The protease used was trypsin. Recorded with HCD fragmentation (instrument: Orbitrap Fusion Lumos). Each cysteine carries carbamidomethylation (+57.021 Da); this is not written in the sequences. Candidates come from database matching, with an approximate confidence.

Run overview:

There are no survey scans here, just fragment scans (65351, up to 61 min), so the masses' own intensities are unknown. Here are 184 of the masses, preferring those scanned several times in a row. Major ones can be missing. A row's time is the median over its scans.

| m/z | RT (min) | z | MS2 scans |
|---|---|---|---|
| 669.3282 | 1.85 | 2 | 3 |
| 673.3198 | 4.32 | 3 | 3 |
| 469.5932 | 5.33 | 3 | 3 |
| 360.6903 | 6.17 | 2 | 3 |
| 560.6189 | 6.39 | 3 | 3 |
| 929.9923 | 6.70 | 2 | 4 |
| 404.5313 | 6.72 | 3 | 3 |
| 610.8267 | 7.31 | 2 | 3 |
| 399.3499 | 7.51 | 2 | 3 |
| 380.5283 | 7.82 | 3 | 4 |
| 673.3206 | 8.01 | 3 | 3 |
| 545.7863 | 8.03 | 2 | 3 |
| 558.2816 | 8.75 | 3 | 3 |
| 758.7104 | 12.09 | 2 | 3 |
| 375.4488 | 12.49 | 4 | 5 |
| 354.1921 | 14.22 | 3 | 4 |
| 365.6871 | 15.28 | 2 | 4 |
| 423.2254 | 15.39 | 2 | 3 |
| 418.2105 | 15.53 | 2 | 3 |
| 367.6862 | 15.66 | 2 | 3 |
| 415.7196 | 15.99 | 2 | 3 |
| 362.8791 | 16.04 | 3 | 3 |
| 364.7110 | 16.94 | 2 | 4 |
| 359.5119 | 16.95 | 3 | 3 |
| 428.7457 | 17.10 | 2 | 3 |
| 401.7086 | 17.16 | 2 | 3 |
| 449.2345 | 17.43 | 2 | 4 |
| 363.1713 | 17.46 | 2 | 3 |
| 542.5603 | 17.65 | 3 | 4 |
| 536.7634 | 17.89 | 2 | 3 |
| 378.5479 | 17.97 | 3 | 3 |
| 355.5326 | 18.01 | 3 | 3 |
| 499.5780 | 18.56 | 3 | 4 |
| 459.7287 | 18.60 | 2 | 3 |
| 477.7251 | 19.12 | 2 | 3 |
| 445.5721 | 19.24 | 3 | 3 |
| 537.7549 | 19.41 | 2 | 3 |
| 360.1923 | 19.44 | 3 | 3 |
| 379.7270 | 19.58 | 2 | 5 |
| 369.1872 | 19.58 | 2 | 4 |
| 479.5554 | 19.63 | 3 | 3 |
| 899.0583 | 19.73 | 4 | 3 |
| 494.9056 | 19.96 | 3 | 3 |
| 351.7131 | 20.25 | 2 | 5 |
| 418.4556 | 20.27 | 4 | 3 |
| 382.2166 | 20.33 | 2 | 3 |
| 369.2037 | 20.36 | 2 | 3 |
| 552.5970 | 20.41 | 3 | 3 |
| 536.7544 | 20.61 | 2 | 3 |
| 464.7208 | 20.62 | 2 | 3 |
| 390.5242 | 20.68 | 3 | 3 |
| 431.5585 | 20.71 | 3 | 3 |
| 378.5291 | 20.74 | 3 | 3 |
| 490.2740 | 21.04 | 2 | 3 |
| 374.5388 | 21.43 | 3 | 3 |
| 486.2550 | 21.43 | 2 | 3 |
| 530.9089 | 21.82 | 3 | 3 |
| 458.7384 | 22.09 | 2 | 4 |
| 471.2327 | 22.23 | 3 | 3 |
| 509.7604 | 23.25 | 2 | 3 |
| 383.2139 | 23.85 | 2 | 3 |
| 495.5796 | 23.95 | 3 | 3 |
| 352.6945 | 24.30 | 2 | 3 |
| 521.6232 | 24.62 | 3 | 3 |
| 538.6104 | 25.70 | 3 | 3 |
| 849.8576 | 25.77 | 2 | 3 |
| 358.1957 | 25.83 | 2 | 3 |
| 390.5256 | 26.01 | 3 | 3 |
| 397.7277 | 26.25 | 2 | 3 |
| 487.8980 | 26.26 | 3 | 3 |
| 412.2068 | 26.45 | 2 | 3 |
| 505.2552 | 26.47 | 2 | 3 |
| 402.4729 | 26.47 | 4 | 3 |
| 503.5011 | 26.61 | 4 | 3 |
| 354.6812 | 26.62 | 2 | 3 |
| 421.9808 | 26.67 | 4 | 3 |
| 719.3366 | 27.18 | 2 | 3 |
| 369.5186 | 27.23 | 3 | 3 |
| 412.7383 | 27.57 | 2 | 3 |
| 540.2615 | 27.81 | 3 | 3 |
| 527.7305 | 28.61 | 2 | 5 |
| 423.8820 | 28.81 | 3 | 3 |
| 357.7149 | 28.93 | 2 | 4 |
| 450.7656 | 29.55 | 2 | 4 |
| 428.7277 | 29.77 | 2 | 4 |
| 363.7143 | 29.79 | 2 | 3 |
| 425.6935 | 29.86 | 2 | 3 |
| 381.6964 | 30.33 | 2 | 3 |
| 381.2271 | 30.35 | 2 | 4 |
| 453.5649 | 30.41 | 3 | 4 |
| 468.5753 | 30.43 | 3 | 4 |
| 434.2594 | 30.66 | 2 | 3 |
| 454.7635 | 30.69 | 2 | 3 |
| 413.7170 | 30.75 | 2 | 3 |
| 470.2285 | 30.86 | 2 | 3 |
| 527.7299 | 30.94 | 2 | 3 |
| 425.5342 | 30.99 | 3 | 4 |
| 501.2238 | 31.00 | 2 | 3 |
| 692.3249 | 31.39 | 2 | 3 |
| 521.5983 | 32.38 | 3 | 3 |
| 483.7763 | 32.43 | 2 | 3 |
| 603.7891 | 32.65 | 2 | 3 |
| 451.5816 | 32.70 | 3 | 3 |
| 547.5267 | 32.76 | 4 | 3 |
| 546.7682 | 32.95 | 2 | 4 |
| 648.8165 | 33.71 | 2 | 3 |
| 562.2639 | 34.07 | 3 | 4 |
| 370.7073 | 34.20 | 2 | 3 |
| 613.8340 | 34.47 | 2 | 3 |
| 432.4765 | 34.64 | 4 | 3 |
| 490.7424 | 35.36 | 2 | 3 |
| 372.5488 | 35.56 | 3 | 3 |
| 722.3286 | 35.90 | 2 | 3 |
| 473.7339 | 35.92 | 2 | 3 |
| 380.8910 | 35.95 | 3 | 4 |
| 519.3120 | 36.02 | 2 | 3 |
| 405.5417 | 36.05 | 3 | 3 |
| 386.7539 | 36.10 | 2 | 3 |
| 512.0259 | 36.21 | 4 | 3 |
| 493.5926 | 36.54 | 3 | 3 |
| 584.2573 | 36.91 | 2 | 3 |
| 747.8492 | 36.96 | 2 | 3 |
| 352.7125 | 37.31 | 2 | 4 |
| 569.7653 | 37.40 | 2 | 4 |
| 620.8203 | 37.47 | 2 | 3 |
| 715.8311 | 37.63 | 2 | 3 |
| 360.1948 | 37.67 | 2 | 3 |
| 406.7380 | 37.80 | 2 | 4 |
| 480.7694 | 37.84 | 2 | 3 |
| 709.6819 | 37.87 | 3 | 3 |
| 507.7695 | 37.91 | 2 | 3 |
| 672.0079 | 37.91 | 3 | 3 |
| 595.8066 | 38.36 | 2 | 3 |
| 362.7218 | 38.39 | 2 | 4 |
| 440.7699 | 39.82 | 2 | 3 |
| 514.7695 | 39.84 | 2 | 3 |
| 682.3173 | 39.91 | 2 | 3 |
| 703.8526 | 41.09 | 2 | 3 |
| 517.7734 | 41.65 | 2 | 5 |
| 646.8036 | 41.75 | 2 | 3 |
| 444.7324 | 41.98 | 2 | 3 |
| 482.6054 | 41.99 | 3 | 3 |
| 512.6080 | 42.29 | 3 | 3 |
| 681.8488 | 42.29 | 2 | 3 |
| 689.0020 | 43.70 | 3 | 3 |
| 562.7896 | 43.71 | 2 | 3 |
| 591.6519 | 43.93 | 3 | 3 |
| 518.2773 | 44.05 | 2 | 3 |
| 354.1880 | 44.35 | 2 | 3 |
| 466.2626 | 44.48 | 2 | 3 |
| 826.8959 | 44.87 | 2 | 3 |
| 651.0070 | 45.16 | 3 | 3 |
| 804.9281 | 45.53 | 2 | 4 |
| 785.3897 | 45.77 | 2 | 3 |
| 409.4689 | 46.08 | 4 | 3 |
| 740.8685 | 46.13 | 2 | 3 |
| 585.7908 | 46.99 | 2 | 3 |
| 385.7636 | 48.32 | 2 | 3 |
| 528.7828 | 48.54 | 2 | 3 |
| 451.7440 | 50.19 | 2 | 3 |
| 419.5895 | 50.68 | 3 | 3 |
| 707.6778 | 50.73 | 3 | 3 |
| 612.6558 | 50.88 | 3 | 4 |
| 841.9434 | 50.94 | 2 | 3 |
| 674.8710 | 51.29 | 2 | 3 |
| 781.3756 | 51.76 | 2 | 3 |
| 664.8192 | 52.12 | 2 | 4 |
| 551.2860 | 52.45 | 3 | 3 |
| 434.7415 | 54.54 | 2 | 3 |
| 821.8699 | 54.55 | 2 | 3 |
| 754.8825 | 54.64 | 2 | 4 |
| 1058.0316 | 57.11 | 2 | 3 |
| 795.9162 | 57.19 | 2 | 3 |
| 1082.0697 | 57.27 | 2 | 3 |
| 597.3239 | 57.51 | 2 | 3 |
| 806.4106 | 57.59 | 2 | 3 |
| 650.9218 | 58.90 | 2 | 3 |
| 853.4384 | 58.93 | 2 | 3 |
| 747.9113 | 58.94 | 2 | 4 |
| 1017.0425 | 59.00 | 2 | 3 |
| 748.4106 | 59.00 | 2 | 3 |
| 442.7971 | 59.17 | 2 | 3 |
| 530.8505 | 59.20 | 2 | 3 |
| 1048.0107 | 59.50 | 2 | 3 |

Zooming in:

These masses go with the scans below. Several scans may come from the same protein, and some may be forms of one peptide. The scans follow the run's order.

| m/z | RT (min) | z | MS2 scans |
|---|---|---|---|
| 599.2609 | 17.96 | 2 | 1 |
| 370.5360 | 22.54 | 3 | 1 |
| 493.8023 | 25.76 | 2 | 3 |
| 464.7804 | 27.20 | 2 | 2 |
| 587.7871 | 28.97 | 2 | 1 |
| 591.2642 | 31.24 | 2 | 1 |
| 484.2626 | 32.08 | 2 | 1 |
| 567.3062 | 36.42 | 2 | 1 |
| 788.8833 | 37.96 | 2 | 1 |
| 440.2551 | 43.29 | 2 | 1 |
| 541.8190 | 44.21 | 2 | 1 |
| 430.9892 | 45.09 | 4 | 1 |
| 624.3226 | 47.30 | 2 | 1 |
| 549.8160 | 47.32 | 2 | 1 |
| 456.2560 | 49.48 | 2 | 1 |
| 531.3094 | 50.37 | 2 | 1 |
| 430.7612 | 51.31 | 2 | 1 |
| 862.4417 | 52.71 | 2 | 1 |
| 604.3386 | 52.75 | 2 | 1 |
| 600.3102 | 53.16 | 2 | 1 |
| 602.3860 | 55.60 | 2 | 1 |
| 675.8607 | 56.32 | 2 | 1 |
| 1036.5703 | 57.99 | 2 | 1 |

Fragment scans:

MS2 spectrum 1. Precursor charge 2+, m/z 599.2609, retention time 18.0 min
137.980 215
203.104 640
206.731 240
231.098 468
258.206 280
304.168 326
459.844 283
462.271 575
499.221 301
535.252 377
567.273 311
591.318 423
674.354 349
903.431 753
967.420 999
Marked peaks:
mz,ion
203.104,a(2)
231.098,b(2)
462.271,y(4)
591.318,y(5)
967.420,y(8)
Match: TEDNM[Oxidation]ESISR (probable, 90%)

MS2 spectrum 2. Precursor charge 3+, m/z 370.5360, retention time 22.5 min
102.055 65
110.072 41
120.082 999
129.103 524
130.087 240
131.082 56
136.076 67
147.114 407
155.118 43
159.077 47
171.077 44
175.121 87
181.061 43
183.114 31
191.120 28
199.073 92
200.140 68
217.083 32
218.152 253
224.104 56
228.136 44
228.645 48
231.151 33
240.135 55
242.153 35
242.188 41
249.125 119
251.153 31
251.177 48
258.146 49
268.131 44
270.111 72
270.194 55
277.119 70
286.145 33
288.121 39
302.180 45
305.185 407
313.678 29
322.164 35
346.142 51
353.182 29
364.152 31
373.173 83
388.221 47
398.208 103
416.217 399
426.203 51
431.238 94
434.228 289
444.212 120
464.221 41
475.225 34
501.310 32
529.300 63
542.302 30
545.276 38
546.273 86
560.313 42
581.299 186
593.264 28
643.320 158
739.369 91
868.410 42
Marked peaks:
mz,ion
102.055,immonium E
120.082,immonium F
129.103,y(1)-H2O
130.087,y(1)-NH3
131.082,int(SA-CO)
147.114,y(1)
159.077,int(SA)
199.073,int(ES-H2O)
200.140,y(2)-H2O
217.083,int(ES)
218.152,y(2)
240.135,int(KE-H2O)
242.188,b(2)
249.125,int(FE-CO)
258.146,int(KE)
270.111,int(ESA-H2O)
277.119,int(FE)
288.121,int(ESA)
305.185,y(3)
346.142,int(FES-H2O)
364.152,int(FES)
416.217,y(4)-H2O
434.228,y(4)
501.310,a(5)
529.300,b(5)
581.299,y(5)
739.369,y(7)
868.410,y(8)
Match: IKESAFESAK (secure, 99%)

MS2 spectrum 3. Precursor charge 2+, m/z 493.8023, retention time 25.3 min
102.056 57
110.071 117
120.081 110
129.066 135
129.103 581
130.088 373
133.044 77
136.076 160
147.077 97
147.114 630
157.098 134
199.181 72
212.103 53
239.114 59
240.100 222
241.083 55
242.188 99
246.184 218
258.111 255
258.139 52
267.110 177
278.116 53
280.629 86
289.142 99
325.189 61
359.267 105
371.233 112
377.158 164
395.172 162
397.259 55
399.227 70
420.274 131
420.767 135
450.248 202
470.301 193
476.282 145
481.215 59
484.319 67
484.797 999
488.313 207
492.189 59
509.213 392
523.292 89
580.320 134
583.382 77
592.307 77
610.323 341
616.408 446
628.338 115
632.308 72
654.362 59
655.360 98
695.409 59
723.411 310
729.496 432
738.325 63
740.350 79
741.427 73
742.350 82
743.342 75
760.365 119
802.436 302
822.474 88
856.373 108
Marked peaks:
mz,ion
102.056,a(1)
129.103,y(1)-H2O
130.088,y(1)-NH3
147.114,y(1)
240.100,b(2)-H2O
241.083,b(2)-NH3
242.188,int(IK)
246.184,y(2)
258.111,b(2)
359.267,y(3)
371.233,int(IKE)
420.274,y(7)-H2O^2
420.767,y(7)-NH3^2
470.301,y(4)-H2O
484.319,int(IKEI)
484.797,precursor-H2O^2
488.313,y(4)
610.323,b(5)-H2O
616.408,y(5)
628.338,b(5)
723.411,b(6)-H2O
729.496,y(6)
741.427,b(6)
822.474,b(7)-H2O
Match: EQIKEIVK (secure, 99%)

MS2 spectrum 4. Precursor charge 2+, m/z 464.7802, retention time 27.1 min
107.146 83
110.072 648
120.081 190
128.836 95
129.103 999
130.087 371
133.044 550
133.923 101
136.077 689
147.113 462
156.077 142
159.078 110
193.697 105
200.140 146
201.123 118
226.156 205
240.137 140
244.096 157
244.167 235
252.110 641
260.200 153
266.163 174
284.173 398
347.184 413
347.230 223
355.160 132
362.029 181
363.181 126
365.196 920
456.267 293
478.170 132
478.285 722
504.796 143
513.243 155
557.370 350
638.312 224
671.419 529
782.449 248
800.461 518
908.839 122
Marked peaks:
mz,ion
129.103,y(1)-H2O
130.087,y(1)-NH3
147.113,y(1)
240.137,b(2)-H2O
260.200,y(2)
347.230,y(3)
355.160,b(3)-NH3
456.267,precursor-NH3^2
557.370,y(5)
671.419,y(6)
782.449,b(7)
800.461,y(7)
Match: KENPLSLK (secure, 99%)

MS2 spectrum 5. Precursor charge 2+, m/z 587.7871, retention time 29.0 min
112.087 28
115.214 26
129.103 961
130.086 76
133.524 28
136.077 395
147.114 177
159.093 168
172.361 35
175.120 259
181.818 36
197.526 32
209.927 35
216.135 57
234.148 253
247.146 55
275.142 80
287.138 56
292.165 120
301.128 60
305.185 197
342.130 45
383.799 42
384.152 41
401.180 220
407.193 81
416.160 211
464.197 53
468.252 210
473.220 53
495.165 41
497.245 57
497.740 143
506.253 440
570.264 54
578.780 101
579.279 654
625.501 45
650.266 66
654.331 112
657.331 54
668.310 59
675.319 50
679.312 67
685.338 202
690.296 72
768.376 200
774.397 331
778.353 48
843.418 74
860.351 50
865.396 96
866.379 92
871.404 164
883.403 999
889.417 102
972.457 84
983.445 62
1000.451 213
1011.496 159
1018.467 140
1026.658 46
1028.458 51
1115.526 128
Marked peaks:
mz,ion
129.103,y(1)-H2O
130.086,y(1)-NH3
136.077,immonium Y
147.114,y(1)
159.093,immonium W
216.135,y(2)-H2O
234.148,y(2)
275.142,b(2)-NH3
292.165,b(2)
305.185,y(3)
407.193,b(3)
416.160,int(DNW)
464.197,int(NWY)
468.252,y(4)
497.245,y(8)-H2O^2
497.740,y(8)-NH3^2
506.253,y(8)^2
578.780,precursor-H2O^2
579.279,precursor-NH3^2
654.331,y(5)
690.296,b(5)-NH3
768.376,y(6)
865.396,y(7)-H2O
866.379,y(7)-NH3
883.403,y(7)
1011.496,y(8)
1028.458,b(8)
Match: YKDNWYASK (secure, 99%)

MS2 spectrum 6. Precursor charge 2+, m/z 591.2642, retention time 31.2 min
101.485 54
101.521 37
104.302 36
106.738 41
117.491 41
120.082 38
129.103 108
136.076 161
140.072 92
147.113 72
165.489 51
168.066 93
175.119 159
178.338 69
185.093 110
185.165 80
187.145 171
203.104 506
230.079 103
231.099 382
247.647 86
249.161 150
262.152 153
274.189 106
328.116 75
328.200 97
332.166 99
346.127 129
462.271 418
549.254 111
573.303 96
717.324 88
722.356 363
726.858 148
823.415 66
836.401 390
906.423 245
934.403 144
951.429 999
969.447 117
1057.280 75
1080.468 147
Against scan 1, the neutral mass is about 15.99 Da lighter. The peaks in common include that scan's b(2) and y(4). Shifted by that mass: scan 1's y(8) to 951.429.
Marked peaks:
mz,ion
175.119,y(1)
203.104,a(2)
230.079,int(DN)
231.099,b(2)
262.152,y(2)
328.116,b(3)-H2O
346.127,b(3)
462.271,y(4)
573.303,y(5)-H2O
722.356,y(6)
836.401,y(7)
934.403,y(8)-NH3
951.429,y(8)
1080.468,y(9)
Match: TEDNMESISR (secure, 99%)

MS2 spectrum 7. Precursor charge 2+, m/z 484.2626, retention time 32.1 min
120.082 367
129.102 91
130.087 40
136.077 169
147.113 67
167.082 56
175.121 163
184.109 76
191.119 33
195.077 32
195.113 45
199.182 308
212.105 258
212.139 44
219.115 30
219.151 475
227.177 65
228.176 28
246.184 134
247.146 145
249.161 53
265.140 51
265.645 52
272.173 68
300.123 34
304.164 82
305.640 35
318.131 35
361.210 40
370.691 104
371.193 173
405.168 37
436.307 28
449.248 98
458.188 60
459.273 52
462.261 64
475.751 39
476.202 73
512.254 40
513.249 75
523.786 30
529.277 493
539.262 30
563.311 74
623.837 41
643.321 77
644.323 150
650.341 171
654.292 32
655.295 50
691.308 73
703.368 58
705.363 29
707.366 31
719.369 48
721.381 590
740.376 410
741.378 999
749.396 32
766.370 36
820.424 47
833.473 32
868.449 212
Marked peaks:
mz,ion
120.082,immonium F
129.102,y(1)-H2O
130.087,y(1)-NH3
147.113,y(1)
219.151,a(2)
246.184,y(2)
247.146,b(2)
300.123,int(TTD-H2O)
318.131,int(TTD)
361.210,y(3)
405.168,int(STTD)
462.261,y(4)
475.751,precursor-NH3^2
563.311,y(5)
650.341,y(6)
703.368,y(7)-H2O
721.381,y(7)
868.449,y(8)
Match: VFASTTDVK (secure, 99%)

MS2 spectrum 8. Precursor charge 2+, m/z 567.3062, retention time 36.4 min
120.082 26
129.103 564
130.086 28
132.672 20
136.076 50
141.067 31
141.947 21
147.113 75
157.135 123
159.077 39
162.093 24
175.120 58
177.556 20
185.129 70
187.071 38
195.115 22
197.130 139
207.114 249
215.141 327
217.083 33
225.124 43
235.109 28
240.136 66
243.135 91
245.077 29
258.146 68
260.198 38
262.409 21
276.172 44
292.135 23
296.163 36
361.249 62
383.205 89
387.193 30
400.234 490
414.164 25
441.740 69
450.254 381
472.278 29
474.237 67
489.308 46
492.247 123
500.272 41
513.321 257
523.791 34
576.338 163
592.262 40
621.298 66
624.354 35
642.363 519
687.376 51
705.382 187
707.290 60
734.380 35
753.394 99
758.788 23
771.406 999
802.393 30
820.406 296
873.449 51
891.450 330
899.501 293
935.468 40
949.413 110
Marked peaks:
mz,ion
120.082,immonium F
175.120,y(1)
207.114,a(2)
215.141,int(EI-CO)
225.124,int(EI-H2O)
235.109,b(2)
243.135,int(EI)
258.146,int(KQ[Deamidated])
276.172,int(FK)
383.205,y(4)-NH3
387.193,int(KQ[Deamidated]E)
400.234,y(4)
441.740,y(8)-NH3^2
450.254,y(8)^2
474.237,b(4)-H2O
492.247,b(4)
513.321,y(5)
523.791,y(9)^2
621.298,b(5)
624.354,y(6)-H2O
642.363,y(6)
734.380,b(6)
753.394,y(7)-H2O
771.406,y(7)
899.501,y(8)
Match: SFKQ[Deamidated]EIPAGR (secure, 99%)

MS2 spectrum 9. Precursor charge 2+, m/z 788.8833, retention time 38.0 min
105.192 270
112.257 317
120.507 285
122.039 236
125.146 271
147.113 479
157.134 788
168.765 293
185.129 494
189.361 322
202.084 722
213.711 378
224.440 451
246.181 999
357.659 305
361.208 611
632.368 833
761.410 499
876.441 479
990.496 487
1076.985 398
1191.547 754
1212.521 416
Marked peaks:
mz,ion
147.113,y(1)
157.134,a(2)
185.129,b(2)
202.084,int(SN)
246.181,y(2)
361.208,y(3)
632.368,y(6)
761.410,y(7)
876.441,y(8)
1191.547,y(11)
Match: LASNSNNDEGTLDVK (secure, 99%)

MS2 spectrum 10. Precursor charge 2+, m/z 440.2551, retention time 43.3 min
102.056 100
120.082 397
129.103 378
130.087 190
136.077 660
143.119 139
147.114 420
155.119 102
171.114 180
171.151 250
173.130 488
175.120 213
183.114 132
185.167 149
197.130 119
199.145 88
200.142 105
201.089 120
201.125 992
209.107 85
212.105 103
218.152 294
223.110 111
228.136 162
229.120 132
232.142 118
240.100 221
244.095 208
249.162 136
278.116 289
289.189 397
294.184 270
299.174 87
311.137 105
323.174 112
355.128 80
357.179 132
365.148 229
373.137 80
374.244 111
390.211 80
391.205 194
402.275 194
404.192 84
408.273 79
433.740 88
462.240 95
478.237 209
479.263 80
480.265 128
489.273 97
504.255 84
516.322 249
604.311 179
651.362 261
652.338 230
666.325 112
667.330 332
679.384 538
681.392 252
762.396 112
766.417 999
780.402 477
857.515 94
Marked peaks:
mz,ion
129.103,y(1)-H2O
130.087,y(1)-NH3
136.077,immonium Y
147.114,y(1)
173.130,a(2)
183.114,b(2)-H2O
200.142,y(2)-H2O
201.125,b(2)
218.152,y(2)
228.136,int(NL)
278.116,int(YN)
289.189,y(3)
299.174,int(NLA)
365.148,int(SYN)
402.275,y(4)
462.240,int(YNLA)
478.237,b(4)
516.322,y(5)
679.384,y(6)
766.417,y(7)
Match: LSYNLAAK (secure, 99%)

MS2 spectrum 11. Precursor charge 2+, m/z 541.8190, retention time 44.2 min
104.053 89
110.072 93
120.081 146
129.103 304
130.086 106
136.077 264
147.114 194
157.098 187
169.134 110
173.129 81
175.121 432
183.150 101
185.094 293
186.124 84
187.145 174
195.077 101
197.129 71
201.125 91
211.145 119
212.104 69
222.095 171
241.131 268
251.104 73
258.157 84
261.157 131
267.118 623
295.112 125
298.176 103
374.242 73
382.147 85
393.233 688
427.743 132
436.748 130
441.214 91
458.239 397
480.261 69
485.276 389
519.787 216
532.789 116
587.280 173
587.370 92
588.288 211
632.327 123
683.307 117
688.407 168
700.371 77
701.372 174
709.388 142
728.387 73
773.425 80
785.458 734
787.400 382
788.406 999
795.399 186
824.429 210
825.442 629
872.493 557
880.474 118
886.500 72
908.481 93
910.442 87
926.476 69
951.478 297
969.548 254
Marked peaks:
mz,ion
129.103,y(1)-H2O
130.086,y(1)-NH3
147.114,y(1)
183.150,a(2)
211.145,b(2)
261.157,y(2)
298.176,b(3)
374.242,y(3)
393.233,y(8)^2
427.743,y(9)-H2O^2
436.748,y(9)^2
485.276,y(10)^2
688.407,y(7)
709.388,b(8)
785.458,y(8)
872.493,y(9)
969.548,y(10)
Match: IPSPTGGVINK (secure, 99%)

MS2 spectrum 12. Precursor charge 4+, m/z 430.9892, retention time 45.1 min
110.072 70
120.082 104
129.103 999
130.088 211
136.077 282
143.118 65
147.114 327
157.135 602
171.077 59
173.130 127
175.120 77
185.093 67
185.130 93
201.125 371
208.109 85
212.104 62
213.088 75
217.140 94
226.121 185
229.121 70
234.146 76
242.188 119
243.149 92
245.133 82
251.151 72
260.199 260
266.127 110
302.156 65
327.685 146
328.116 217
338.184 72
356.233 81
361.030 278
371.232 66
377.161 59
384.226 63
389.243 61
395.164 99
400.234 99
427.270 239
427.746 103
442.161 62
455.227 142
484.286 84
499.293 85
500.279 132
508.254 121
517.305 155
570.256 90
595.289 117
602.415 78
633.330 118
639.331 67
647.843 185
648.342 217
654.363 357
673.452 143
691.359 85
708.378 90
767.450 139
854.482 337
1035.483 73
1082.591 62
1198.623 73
Marked peaks:
mz,ion
110.072,immonium H
129.103,y(1)-H2O
130.088,y(1)-NH3
147.114,y(1)
157.135,a(2)
173.130,int(LS-CO)
185.093,int(PD-CO)
185.130,b(2)
201.125,int(LS)
212.104,int(NP)
213.088,int(PD)
229.121,int(DL)
242.188,y(2)-H2O
243.149,int(KN)
251.151,int(LH)
260.199,y(2)
266.127,int(HQ)
327.685,y(5)^2
328.116,int(PDD)
338.184,int(SLH)
356.233,int(LKN)
371.232,y(3)-H2O
384.226,y(6)^2
389.243,y(3)
427.270,b(4)
427.746,y(7)^2
442.161,int(NPDD)
455.227,int(KNPD)
484.286,y(8)^2
499.293,y(4)-H2O
500.279,y(4)-NH3
508.254,int(LHQE)
517.305,y(4)
639.331,y(11)-NH3^2
647.843,y(11)^2
648.342,y(11)^2 M+1
654.363,y(5)
767.450,y(6)
854.482,y(7)
1082.591,y(9)
Match: ALKNPDDLSLHQELK (secure, 99%)

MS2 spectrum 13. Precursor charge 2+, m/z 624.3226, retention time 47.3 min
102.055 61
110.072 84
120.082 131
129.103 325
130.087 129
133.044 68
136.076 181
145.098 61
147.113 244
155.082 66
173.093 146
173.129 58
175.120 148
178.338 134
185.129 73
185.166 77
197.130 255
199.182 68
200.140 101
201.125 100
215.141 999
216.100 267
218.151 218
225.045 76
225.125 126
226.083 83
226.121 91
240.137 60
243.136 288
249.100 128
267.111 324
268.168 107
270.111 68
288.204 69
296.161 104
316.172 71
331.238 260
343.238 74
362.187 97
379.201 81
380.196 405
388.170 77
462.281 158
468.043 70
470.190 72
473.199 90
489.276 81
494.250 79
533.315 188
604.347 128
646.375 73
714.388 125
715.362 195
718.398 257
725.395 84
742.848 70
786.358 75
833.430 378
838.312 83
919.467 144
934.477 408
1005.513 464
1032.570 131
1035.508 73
Marked peaks:
mz,ion
102.055,a(1)
129.103,y(1)-H2O
130.087,y(1)-NH3
145.098,int(AT-CO)
147.113,y(1)
155.082,int(AT-H2O)
173.093,int(AT)
185.129,int(LA)
200.140,y(2)-H2O
201.125,y(2)-NH3
215.141,a(2)
218.151,y(2)
225.125,b(2)-H2O
243.136,b(2)
296.161,b(3)-H2O
316.172,int(AMI)
331.238,y(3)
388.170,int(NAAM)
462.281,y(4)
494.250,y(10)-H2O^2
533.315,y(5)
604.347,y(6)
718.398,y(7)
786.358,b(8)
833.430,y(8)
934.477,y(9)
1005.513,y(10)
Match: ELATDNAAMIAK (secure, 99%)

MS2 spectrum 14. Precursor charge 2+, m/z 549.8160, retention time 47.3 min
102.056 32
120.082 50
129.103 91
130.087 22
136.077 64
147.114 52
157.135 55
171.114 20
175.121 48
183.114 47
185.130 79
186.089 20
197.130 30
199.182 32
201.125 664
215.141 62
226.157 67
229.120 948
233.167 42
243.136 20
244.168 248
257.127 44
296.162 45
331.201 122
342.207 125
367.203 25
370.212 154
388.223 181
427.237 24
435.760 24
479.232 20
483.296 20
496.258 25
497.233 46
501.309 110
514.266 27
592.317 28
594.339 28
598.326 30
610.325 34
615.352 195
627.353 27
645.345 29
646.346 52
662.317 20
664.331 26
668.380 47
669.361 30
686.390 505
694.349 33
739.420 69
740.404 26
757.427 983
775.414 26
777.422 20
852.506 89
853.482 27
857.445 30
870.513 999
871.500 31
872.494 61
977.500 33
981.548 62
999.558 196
Marked peaks:
mz,ion
102.056,immonium E
129.103,y(1)-H2O
130.087,y(1)-NH3
147.114,y(1)
157.135,int(IA-CO)
171.114,int(IG)
185.130,int(IA)
186.089,int(AN)
201.125,a(2)
215.141,int(EI-CO)
226.157,y(2)-H2O
229.120,b(2)
243.136,int(EI)
244.168,y(2)
257.127,int(AAN)
331.201,y(3)
342.207,b(3)
370.212,y(4)-H2O
388.223,y(4)
435.760,y(9)^2
483.296,y(5)-H2O
501.309,y(5)
598.326,b(6)
615.352,y(6)
668.380,y(7)-H2O
669.361,y(7)-NH3
686.390,y(7)
739.420,y(8)-H2O
740.404,y(8)-NH3
757.427,y(8)
852.506,y(9)-H2O
853.482,y(9)-NH3
870.513,y(9)
981.548,y(10)-H2O
999.558,y(10)
Match: VEIAANIGSPK (secure, 99%)

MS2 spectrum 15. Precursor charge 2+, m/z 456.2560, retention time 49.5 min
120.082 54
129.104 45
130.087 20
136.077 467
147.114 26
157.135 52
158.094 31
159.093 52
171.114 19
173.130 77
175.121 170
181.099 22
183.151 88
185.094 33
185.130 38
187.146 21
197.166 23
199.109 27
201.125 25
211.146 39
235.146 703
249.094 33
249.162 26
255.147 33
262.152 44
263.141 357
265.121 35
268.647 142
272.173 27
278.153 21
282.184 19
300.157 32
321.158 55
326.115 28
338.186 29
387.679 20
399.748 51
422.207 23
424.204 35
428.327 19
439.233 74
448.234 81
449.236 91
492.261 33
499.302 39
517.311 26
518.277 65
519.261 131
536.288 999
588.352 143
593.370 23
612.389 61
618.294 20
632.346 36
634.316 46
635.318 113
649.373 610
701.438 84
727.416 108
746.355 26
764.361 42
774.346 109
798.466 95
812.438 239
Marked peaks:
mz,ion
136.077,immonium Y
158.094,y(1)-NH3
171.114,int(PT-CO)
175.121,y(1)
181.099,int(PT-H2O)
183.151,int(LP-CO)
199.109,int(PT)
211.146,int(LP)
235.146,a(2)
263.141,b(2)
265.121,int(TY)
268.647,y(4)^2
321.158,y(2)-NH3
338.186,y(2)
422.207,y(3)-NH3
439.233,y(3)
518.277,y(4)-H2O
519.261,y(4)-NH3
536.288,y(4)
632.346,y(5)-NH3
649.373,y(5)
812.438,y(6)
Match: VYLPTYR (secure, 99%)

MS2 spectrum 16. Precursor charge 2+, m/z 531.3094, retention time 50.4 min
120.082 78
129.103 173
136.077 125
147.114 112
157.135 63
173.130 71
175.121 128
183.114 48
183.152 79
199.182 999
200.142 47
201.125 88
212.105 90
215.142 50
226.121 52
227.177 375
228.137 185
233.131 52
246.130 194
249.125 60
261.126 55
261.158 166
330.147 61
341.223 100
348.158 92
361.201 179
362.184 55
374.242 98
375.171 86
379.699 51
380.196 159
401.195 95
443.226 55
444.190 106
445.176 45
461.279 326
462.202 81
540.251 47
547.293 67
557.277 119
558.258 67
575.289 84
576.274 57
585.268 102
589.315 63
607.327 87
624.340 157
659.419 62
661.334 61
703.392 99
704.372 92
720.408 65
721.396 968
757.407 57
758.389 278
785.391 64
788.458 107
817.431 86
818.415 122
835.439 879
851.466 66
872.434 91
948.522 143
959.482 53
Marked peaks:
mz,ion
129.103,y(1)-H2O
136.077,immonium Y
147.114,y(1)
173.130,int(SL-CO)
183.114,int(SL-H2O)
199.182,a(2)
200.142,int(IN-CO)
201.125,int(SL)
212.105,int(NP)
227.177,b(2)
228.137,int(IN)
233.131,int(PY-CO)
261.126,int(PY)
261.158,y(2)
330.147,int(PYS-H2O)
341.223,b(3)
348.158,int(PYS)
361.201,y(6)^2
374.242,y(3)
375.171,int(NPY)
461.279,y(4)
462.202,int(NPYS)
575.289,int(PYSLN)
624.340,y(5)
704.372,y(6)-NH3
721.396,y(6)
817.431,y(7)-H2O
818.415,y(7)-NH3
835.439,y(7)
948.522,y(8)
Match: IINPYSLNK (secure, 99%)

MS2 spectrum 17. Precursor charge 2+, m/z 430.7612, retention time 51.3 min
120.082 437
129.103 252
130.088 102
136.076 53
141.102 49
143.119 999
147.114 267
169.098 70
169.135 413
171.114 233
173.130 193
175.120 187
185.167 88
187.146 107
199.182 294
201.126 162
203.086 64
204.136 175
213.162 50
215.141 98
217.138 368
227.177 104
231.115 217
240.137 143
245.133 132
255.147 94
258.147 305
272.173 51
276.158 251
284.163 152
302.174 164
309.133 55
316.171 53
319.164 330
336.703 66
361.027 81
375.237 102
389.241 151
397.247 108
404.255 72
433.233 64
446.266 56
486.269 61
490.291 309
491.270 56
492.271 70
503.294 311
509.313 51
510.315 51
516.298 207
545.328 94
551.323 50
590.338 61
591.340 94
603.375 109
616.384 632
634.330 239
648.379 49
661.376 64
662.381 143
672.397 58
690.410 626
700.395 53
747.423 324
Marked peaks:
mz,ion
129.103,y(1)-H2O
130.088,y(1)-NH3
143.119,a(2)
147.114,y(1)
171.114,b(2)
240.137,b(3)-H2O
258.147,b(3)
276.158,y(2)
284.163,int(SLT-H2O)
302.174,int(SLT)
336.703,y(6)-H2O^2
389.241,y(3)
490.291,y(4)
603.375,y(5)
672.397,y(6)-H2O
690.410,y(6)
Match: GLSLTIEK (secure, 99%)

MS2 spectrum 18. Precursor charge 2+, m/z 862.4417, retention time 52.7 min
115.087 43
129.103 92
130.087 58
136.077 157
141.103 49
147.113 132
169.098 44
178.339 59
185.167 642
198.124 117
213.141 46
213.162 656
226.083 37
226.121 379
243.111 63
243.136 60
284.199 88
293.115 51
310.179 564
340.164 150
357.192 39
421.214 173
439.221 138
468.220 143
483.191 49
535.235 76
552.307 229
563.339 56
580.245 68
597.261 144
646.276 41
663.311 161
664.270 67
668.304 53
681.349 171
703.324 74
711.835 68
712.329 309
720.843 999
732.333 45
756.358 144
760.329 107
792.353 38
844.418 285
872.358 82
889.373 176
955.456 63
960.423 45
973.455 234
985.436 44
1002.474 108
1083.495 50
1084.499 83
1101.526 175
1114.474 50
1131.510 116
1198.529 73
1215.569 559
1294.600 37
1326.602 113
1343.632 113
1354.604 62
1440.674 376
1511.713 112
Marked peaks:
mz,ion
129.103,y(1)-H2O
130.087,y(1)-NH3
136.077,immonium Y
141.103,int(AP-CO)
147.113,y(1)
169.098,int(AP)
185.167,a(2)
198.124,int(PQ-CO)
213.162,b(2)
226.121,int(PQ)
243.111,int(QN)
243.136,int(EL)
284.199,b(3)
293.115,int(EY)
310.179,y(2)
340.164,int(PQN)
421.214,y(3)-H2O
439.221,y(3)
468.220,int(PQNQ)
552.307,y(4)
663.311,y(10)-H2O^2
681.349,y(5)
711.835,y(11)-H2O^2
712.329,y(11)-NH3^2
720.843,y(11)^2
756.358,y(12)^2
760.329,int(PQNQEY)
844.418,y(6)
955.456,y(7)-H2O
973.455,y(7)
1083.495,y(8)-H2O
1084.499,y(8)-NH3
1101.526,y(8)
1198.529,y(9)-NH3
1215.569,y(9)
1326.602,y(10)-NH3
1343.632,y(10)
1440.674,y(11)
1511.713,y(12)
Match: VIAPQNQEYELEYK (secure, 99%)

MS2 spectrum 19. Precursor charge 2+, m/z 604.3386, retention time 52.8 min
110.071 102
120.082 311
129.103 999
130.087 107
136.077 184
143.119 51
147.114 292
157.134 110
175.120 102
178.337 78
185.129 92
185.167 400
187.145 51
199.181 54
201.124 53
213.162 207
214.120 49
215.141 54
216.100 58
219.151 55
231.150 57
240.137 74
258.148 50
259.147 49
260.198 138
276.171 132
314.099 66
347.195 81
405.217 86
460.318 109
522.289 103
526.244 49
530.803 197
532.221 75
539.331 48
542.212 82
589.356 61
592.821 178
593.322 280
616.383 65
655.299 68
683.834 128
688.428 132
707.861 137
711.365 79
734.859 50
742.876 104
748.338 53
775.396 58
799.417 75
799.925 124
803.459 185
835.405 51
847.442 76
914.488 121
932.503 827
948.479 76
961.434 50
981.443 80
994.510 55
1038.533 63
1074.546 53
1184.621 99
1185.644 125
Marked peaks:
mz,ion
120.082,immonium F
129.103,y(1)-H2O
130.087,y(1)-NH3
147.114,y(1)
259.147,b(2)-NH3
260.198,y(2)
276.171,b(2)
405.217,b(3)
460.318,y(4)
522.289,y(9)-NH3^2
530.803,y(9)^2
589.356,y(5)
688.428,y(6)
803.459,y(7)
835.405,b(7)
914.488,y(8)-H2O
932.503,y(8)
948.479,b(8)
Match: FKEDVESILK (secure, 99%)

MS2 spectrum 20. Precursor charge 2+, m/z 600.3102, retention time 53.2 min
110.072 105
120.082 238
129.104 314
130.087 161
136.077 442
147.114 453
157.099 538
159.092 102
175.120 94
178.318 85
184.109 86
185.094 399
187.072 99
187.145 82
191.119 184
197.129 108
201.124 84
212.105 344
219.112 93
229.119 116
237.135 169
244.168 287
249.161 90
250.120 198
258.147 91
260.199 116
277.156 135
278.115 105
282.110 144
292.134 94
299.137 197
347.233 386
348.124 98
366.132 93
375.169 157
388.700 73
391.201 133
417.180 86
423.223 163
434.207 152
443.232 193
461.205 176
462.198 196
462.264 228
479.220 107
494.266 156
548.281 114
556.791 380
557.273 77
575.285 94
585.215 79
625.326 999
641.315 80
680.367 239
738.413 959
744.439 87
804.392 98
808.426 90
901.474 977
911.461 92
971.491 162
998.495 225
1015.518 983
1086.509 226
Marked peaks:
mz,ion
129.104,y(1)-H2O
130.087,y(1)-NH3
136.077,immonium Y
147.114,y(1)
157.099,a(2)
184.109,int(PN-CO)
185.094,b(2)
201.124,int(SI)
212.105,int(PN)
249.161,int(YL-CO)
250.120,int(NY-CO)
260.199,y(2)
277.156,int(YL)
278.115,int(NY)
282.110,b(3)-NH3
299.137,b(3)
347.233,y(3)
348.124,int(YDS-H2O)
366.132,int(YDS)
375.169,int(PNY)
391.201,int(NYL)
434.207,a(4)
462.198,b(4)
462.264,y(4)
479.220,int(LYDS)
548.281,y(9)-NH3^2
556.791,y(9)^2
557.273,b(5)-H2O
575.285,b(5)
625.326,y(5)
738.413,y(6)
901.474,y(7)
998.495,y(8)-NH3
1015.518,y(8)
Match: SPNYLYDSIK (probable, 90%)

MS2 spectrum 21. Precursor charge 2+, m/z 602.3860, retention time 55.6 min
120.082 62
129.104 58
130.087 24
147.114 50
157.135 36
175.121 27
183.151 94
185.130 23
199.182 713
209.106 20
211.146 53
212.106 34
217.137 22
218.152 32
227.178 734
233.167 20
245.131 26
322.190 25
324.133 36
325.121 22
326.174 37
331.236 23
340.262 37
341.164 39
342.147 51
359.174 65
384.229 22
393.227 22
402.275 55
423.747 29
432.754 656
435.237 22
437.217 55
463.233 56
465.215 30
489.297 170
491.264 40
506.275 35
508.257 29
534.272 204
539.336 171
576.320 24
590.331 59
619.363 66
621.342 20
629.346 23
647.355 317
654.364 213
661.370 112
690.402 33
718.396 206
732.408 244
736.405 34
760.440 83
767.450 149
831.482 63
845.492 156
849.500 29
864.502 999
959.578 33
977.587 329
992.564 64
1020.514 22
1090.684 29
Marked peaks:
mz,ion
129.104,y(1)-H2O
130.087,y(1)-NH3
147.114,y(1)
157.135,int(AL-CO)
183.151,int(LP-CO)
185.130,int(AL)
199.182,a(2)
209.106,int(HA)
211.146,int(LP)
218.152,y(2)
227.178,b(2)
322.190,int(HAL)
324.133,int(DHA)
326.174,int(PID)
331.236,y(3)
340.262,b(3)
384.229,y(7)^2
393.227,int(HALA)
402.275,y(4)
423.747,y(8)-H2O^2
432.754,y(8)^2
437.217,int(IDHA)
463.233,int(PIDH)
489.297,y(9)^2
534.272,int(PIDHA)
539.336,y(5)
647.355,int(PIDHAL)
654.364,y(6)
767.450,y(7)
864.502,y(8)
959.578,y(9)-H2O
977.587,y(9)
Match: IILPIDHALAK (probable, 90%)

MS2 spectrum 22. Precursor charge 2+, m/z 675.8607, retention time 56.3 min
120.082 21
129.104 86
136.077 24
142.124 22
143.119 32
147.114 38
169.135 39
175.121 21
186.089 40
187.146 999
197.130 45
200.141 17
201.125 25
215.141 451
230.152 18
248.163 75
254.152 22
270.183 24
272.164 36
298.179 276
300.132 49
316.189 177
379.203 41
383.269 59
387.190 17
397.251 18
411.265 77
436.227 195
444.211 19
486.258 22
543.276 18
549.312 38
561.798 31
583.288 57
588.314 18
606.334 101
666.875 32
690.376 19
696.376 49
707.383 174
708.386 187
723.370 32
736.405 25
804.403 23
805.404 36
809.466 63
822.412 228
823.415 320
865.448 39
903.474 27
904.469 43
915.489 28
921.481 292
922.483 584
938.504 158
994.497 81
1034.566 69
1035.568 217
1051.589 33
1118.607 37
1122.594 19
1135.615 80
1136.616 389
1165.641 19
Marked peaks:
mz,ion
120.082,immonium F
175.121,y(1)
186.089,b(2)
300.132,b(3)
583.288,y(5)
696.376,y(6)
809.466,y(7)
921.481,y(8)-NH3
938.504,y(8)
1034.566,y(9)-NH3
1051.589,y(9)
1165.641,y(10)
Match: ANNIELISSSFR (probable, 90%)
Another precursor seems to contribute: TLTIVDTGIGMTK, 2+, precursor 675.38. Ions: y(1) 147.114, b(2) 215.141, y(2) 248.163, b(3) 316.189, y(3) 379.203, y(4) 436.227, y(5) 549.312, y(6) 606.334, y(7) 707.383, y(8) 822.412, y(11) 1135.615

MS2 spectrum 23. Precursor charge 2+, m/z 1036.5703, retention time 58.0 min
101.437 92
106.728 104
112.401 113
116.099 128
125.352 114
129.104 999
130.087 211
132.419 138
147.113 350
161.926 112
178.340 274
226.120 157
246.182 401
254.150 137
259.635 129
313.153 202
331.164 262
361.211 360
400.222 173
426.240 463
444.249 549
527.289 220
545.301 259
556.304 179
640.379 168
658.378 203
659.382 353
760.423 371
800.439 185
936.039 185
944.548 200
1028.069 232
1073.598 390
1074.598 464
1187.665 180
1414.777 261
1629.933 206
Marked peaks:
mz,ion
129.104,y(1)-H2O
130.087,y(1)-NH3
147.113,y(1)
246.182,y(2)
313.153,b(3)-H2O
331.164,b(3)
361.211,y(3)
400.222,int(ALTN)
426.240,b(4)-H2O
444.249,b(4)
527.289,b(5)-H2O
545.301,b(5)
640.379,b(6)-H2O
658.378,b(6)
659.382,y(6)
760.423,y(7)
944.548,y(9)
1028.069,precursor-NH3^2
1073.598,y(10)
1074.598,y(10) M+1
1414.777,y(13)
Match: SDKLTLNNIEALTNAIDVK (secure, 99%)

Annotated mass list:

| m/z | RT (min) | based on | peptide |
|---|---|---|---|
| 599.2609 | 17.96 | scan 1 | TEDNM[Oxidation]ESISR |
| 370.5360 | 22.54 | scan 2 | IKESAFESAK |
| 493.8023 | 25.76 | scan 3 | EQIKEIVK |
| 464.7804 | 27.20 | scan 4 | KENPLSLK |
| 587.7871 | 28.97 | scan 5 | YKDNWYASK |
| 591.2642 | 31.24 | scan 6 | TEDNMESISR |
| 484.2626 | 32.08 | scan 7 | VFASTTDVK |
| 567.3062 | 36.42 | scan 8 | SFKQ[Deamidated]EIPAGR |
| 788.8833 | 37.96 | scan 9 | LASNSNNDEGTLDVK |
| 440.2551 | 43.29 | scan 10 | LSYNLAAK |
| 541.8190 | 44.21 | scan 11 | IPSPTGGVINK |
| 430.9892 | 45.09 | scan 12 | ALKNPDDLSLHQELK |
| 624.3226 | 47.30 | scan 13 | ELATDNAAMIAK |
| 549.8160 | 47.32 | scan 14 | VEIAANIGSPK |
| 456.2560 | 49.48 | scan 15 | VYLPTYR |
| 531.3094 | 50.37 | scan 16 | IINPYSLNK |
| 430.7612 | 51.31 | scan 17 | GLSLTIEK |
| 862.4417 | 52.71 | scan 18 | VIAPQNQEYELEYK |
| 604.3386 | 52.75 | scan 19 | FKEDVESILK |
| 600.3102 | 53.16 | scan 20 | SPNYLYDSIK |
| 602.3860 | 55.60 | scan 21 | IILPIDHALAK |
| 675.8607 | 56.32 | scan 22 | ANNIELISSSFR |
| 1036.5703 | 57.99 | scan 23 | SDKLTLNNIEALTNAIDVK |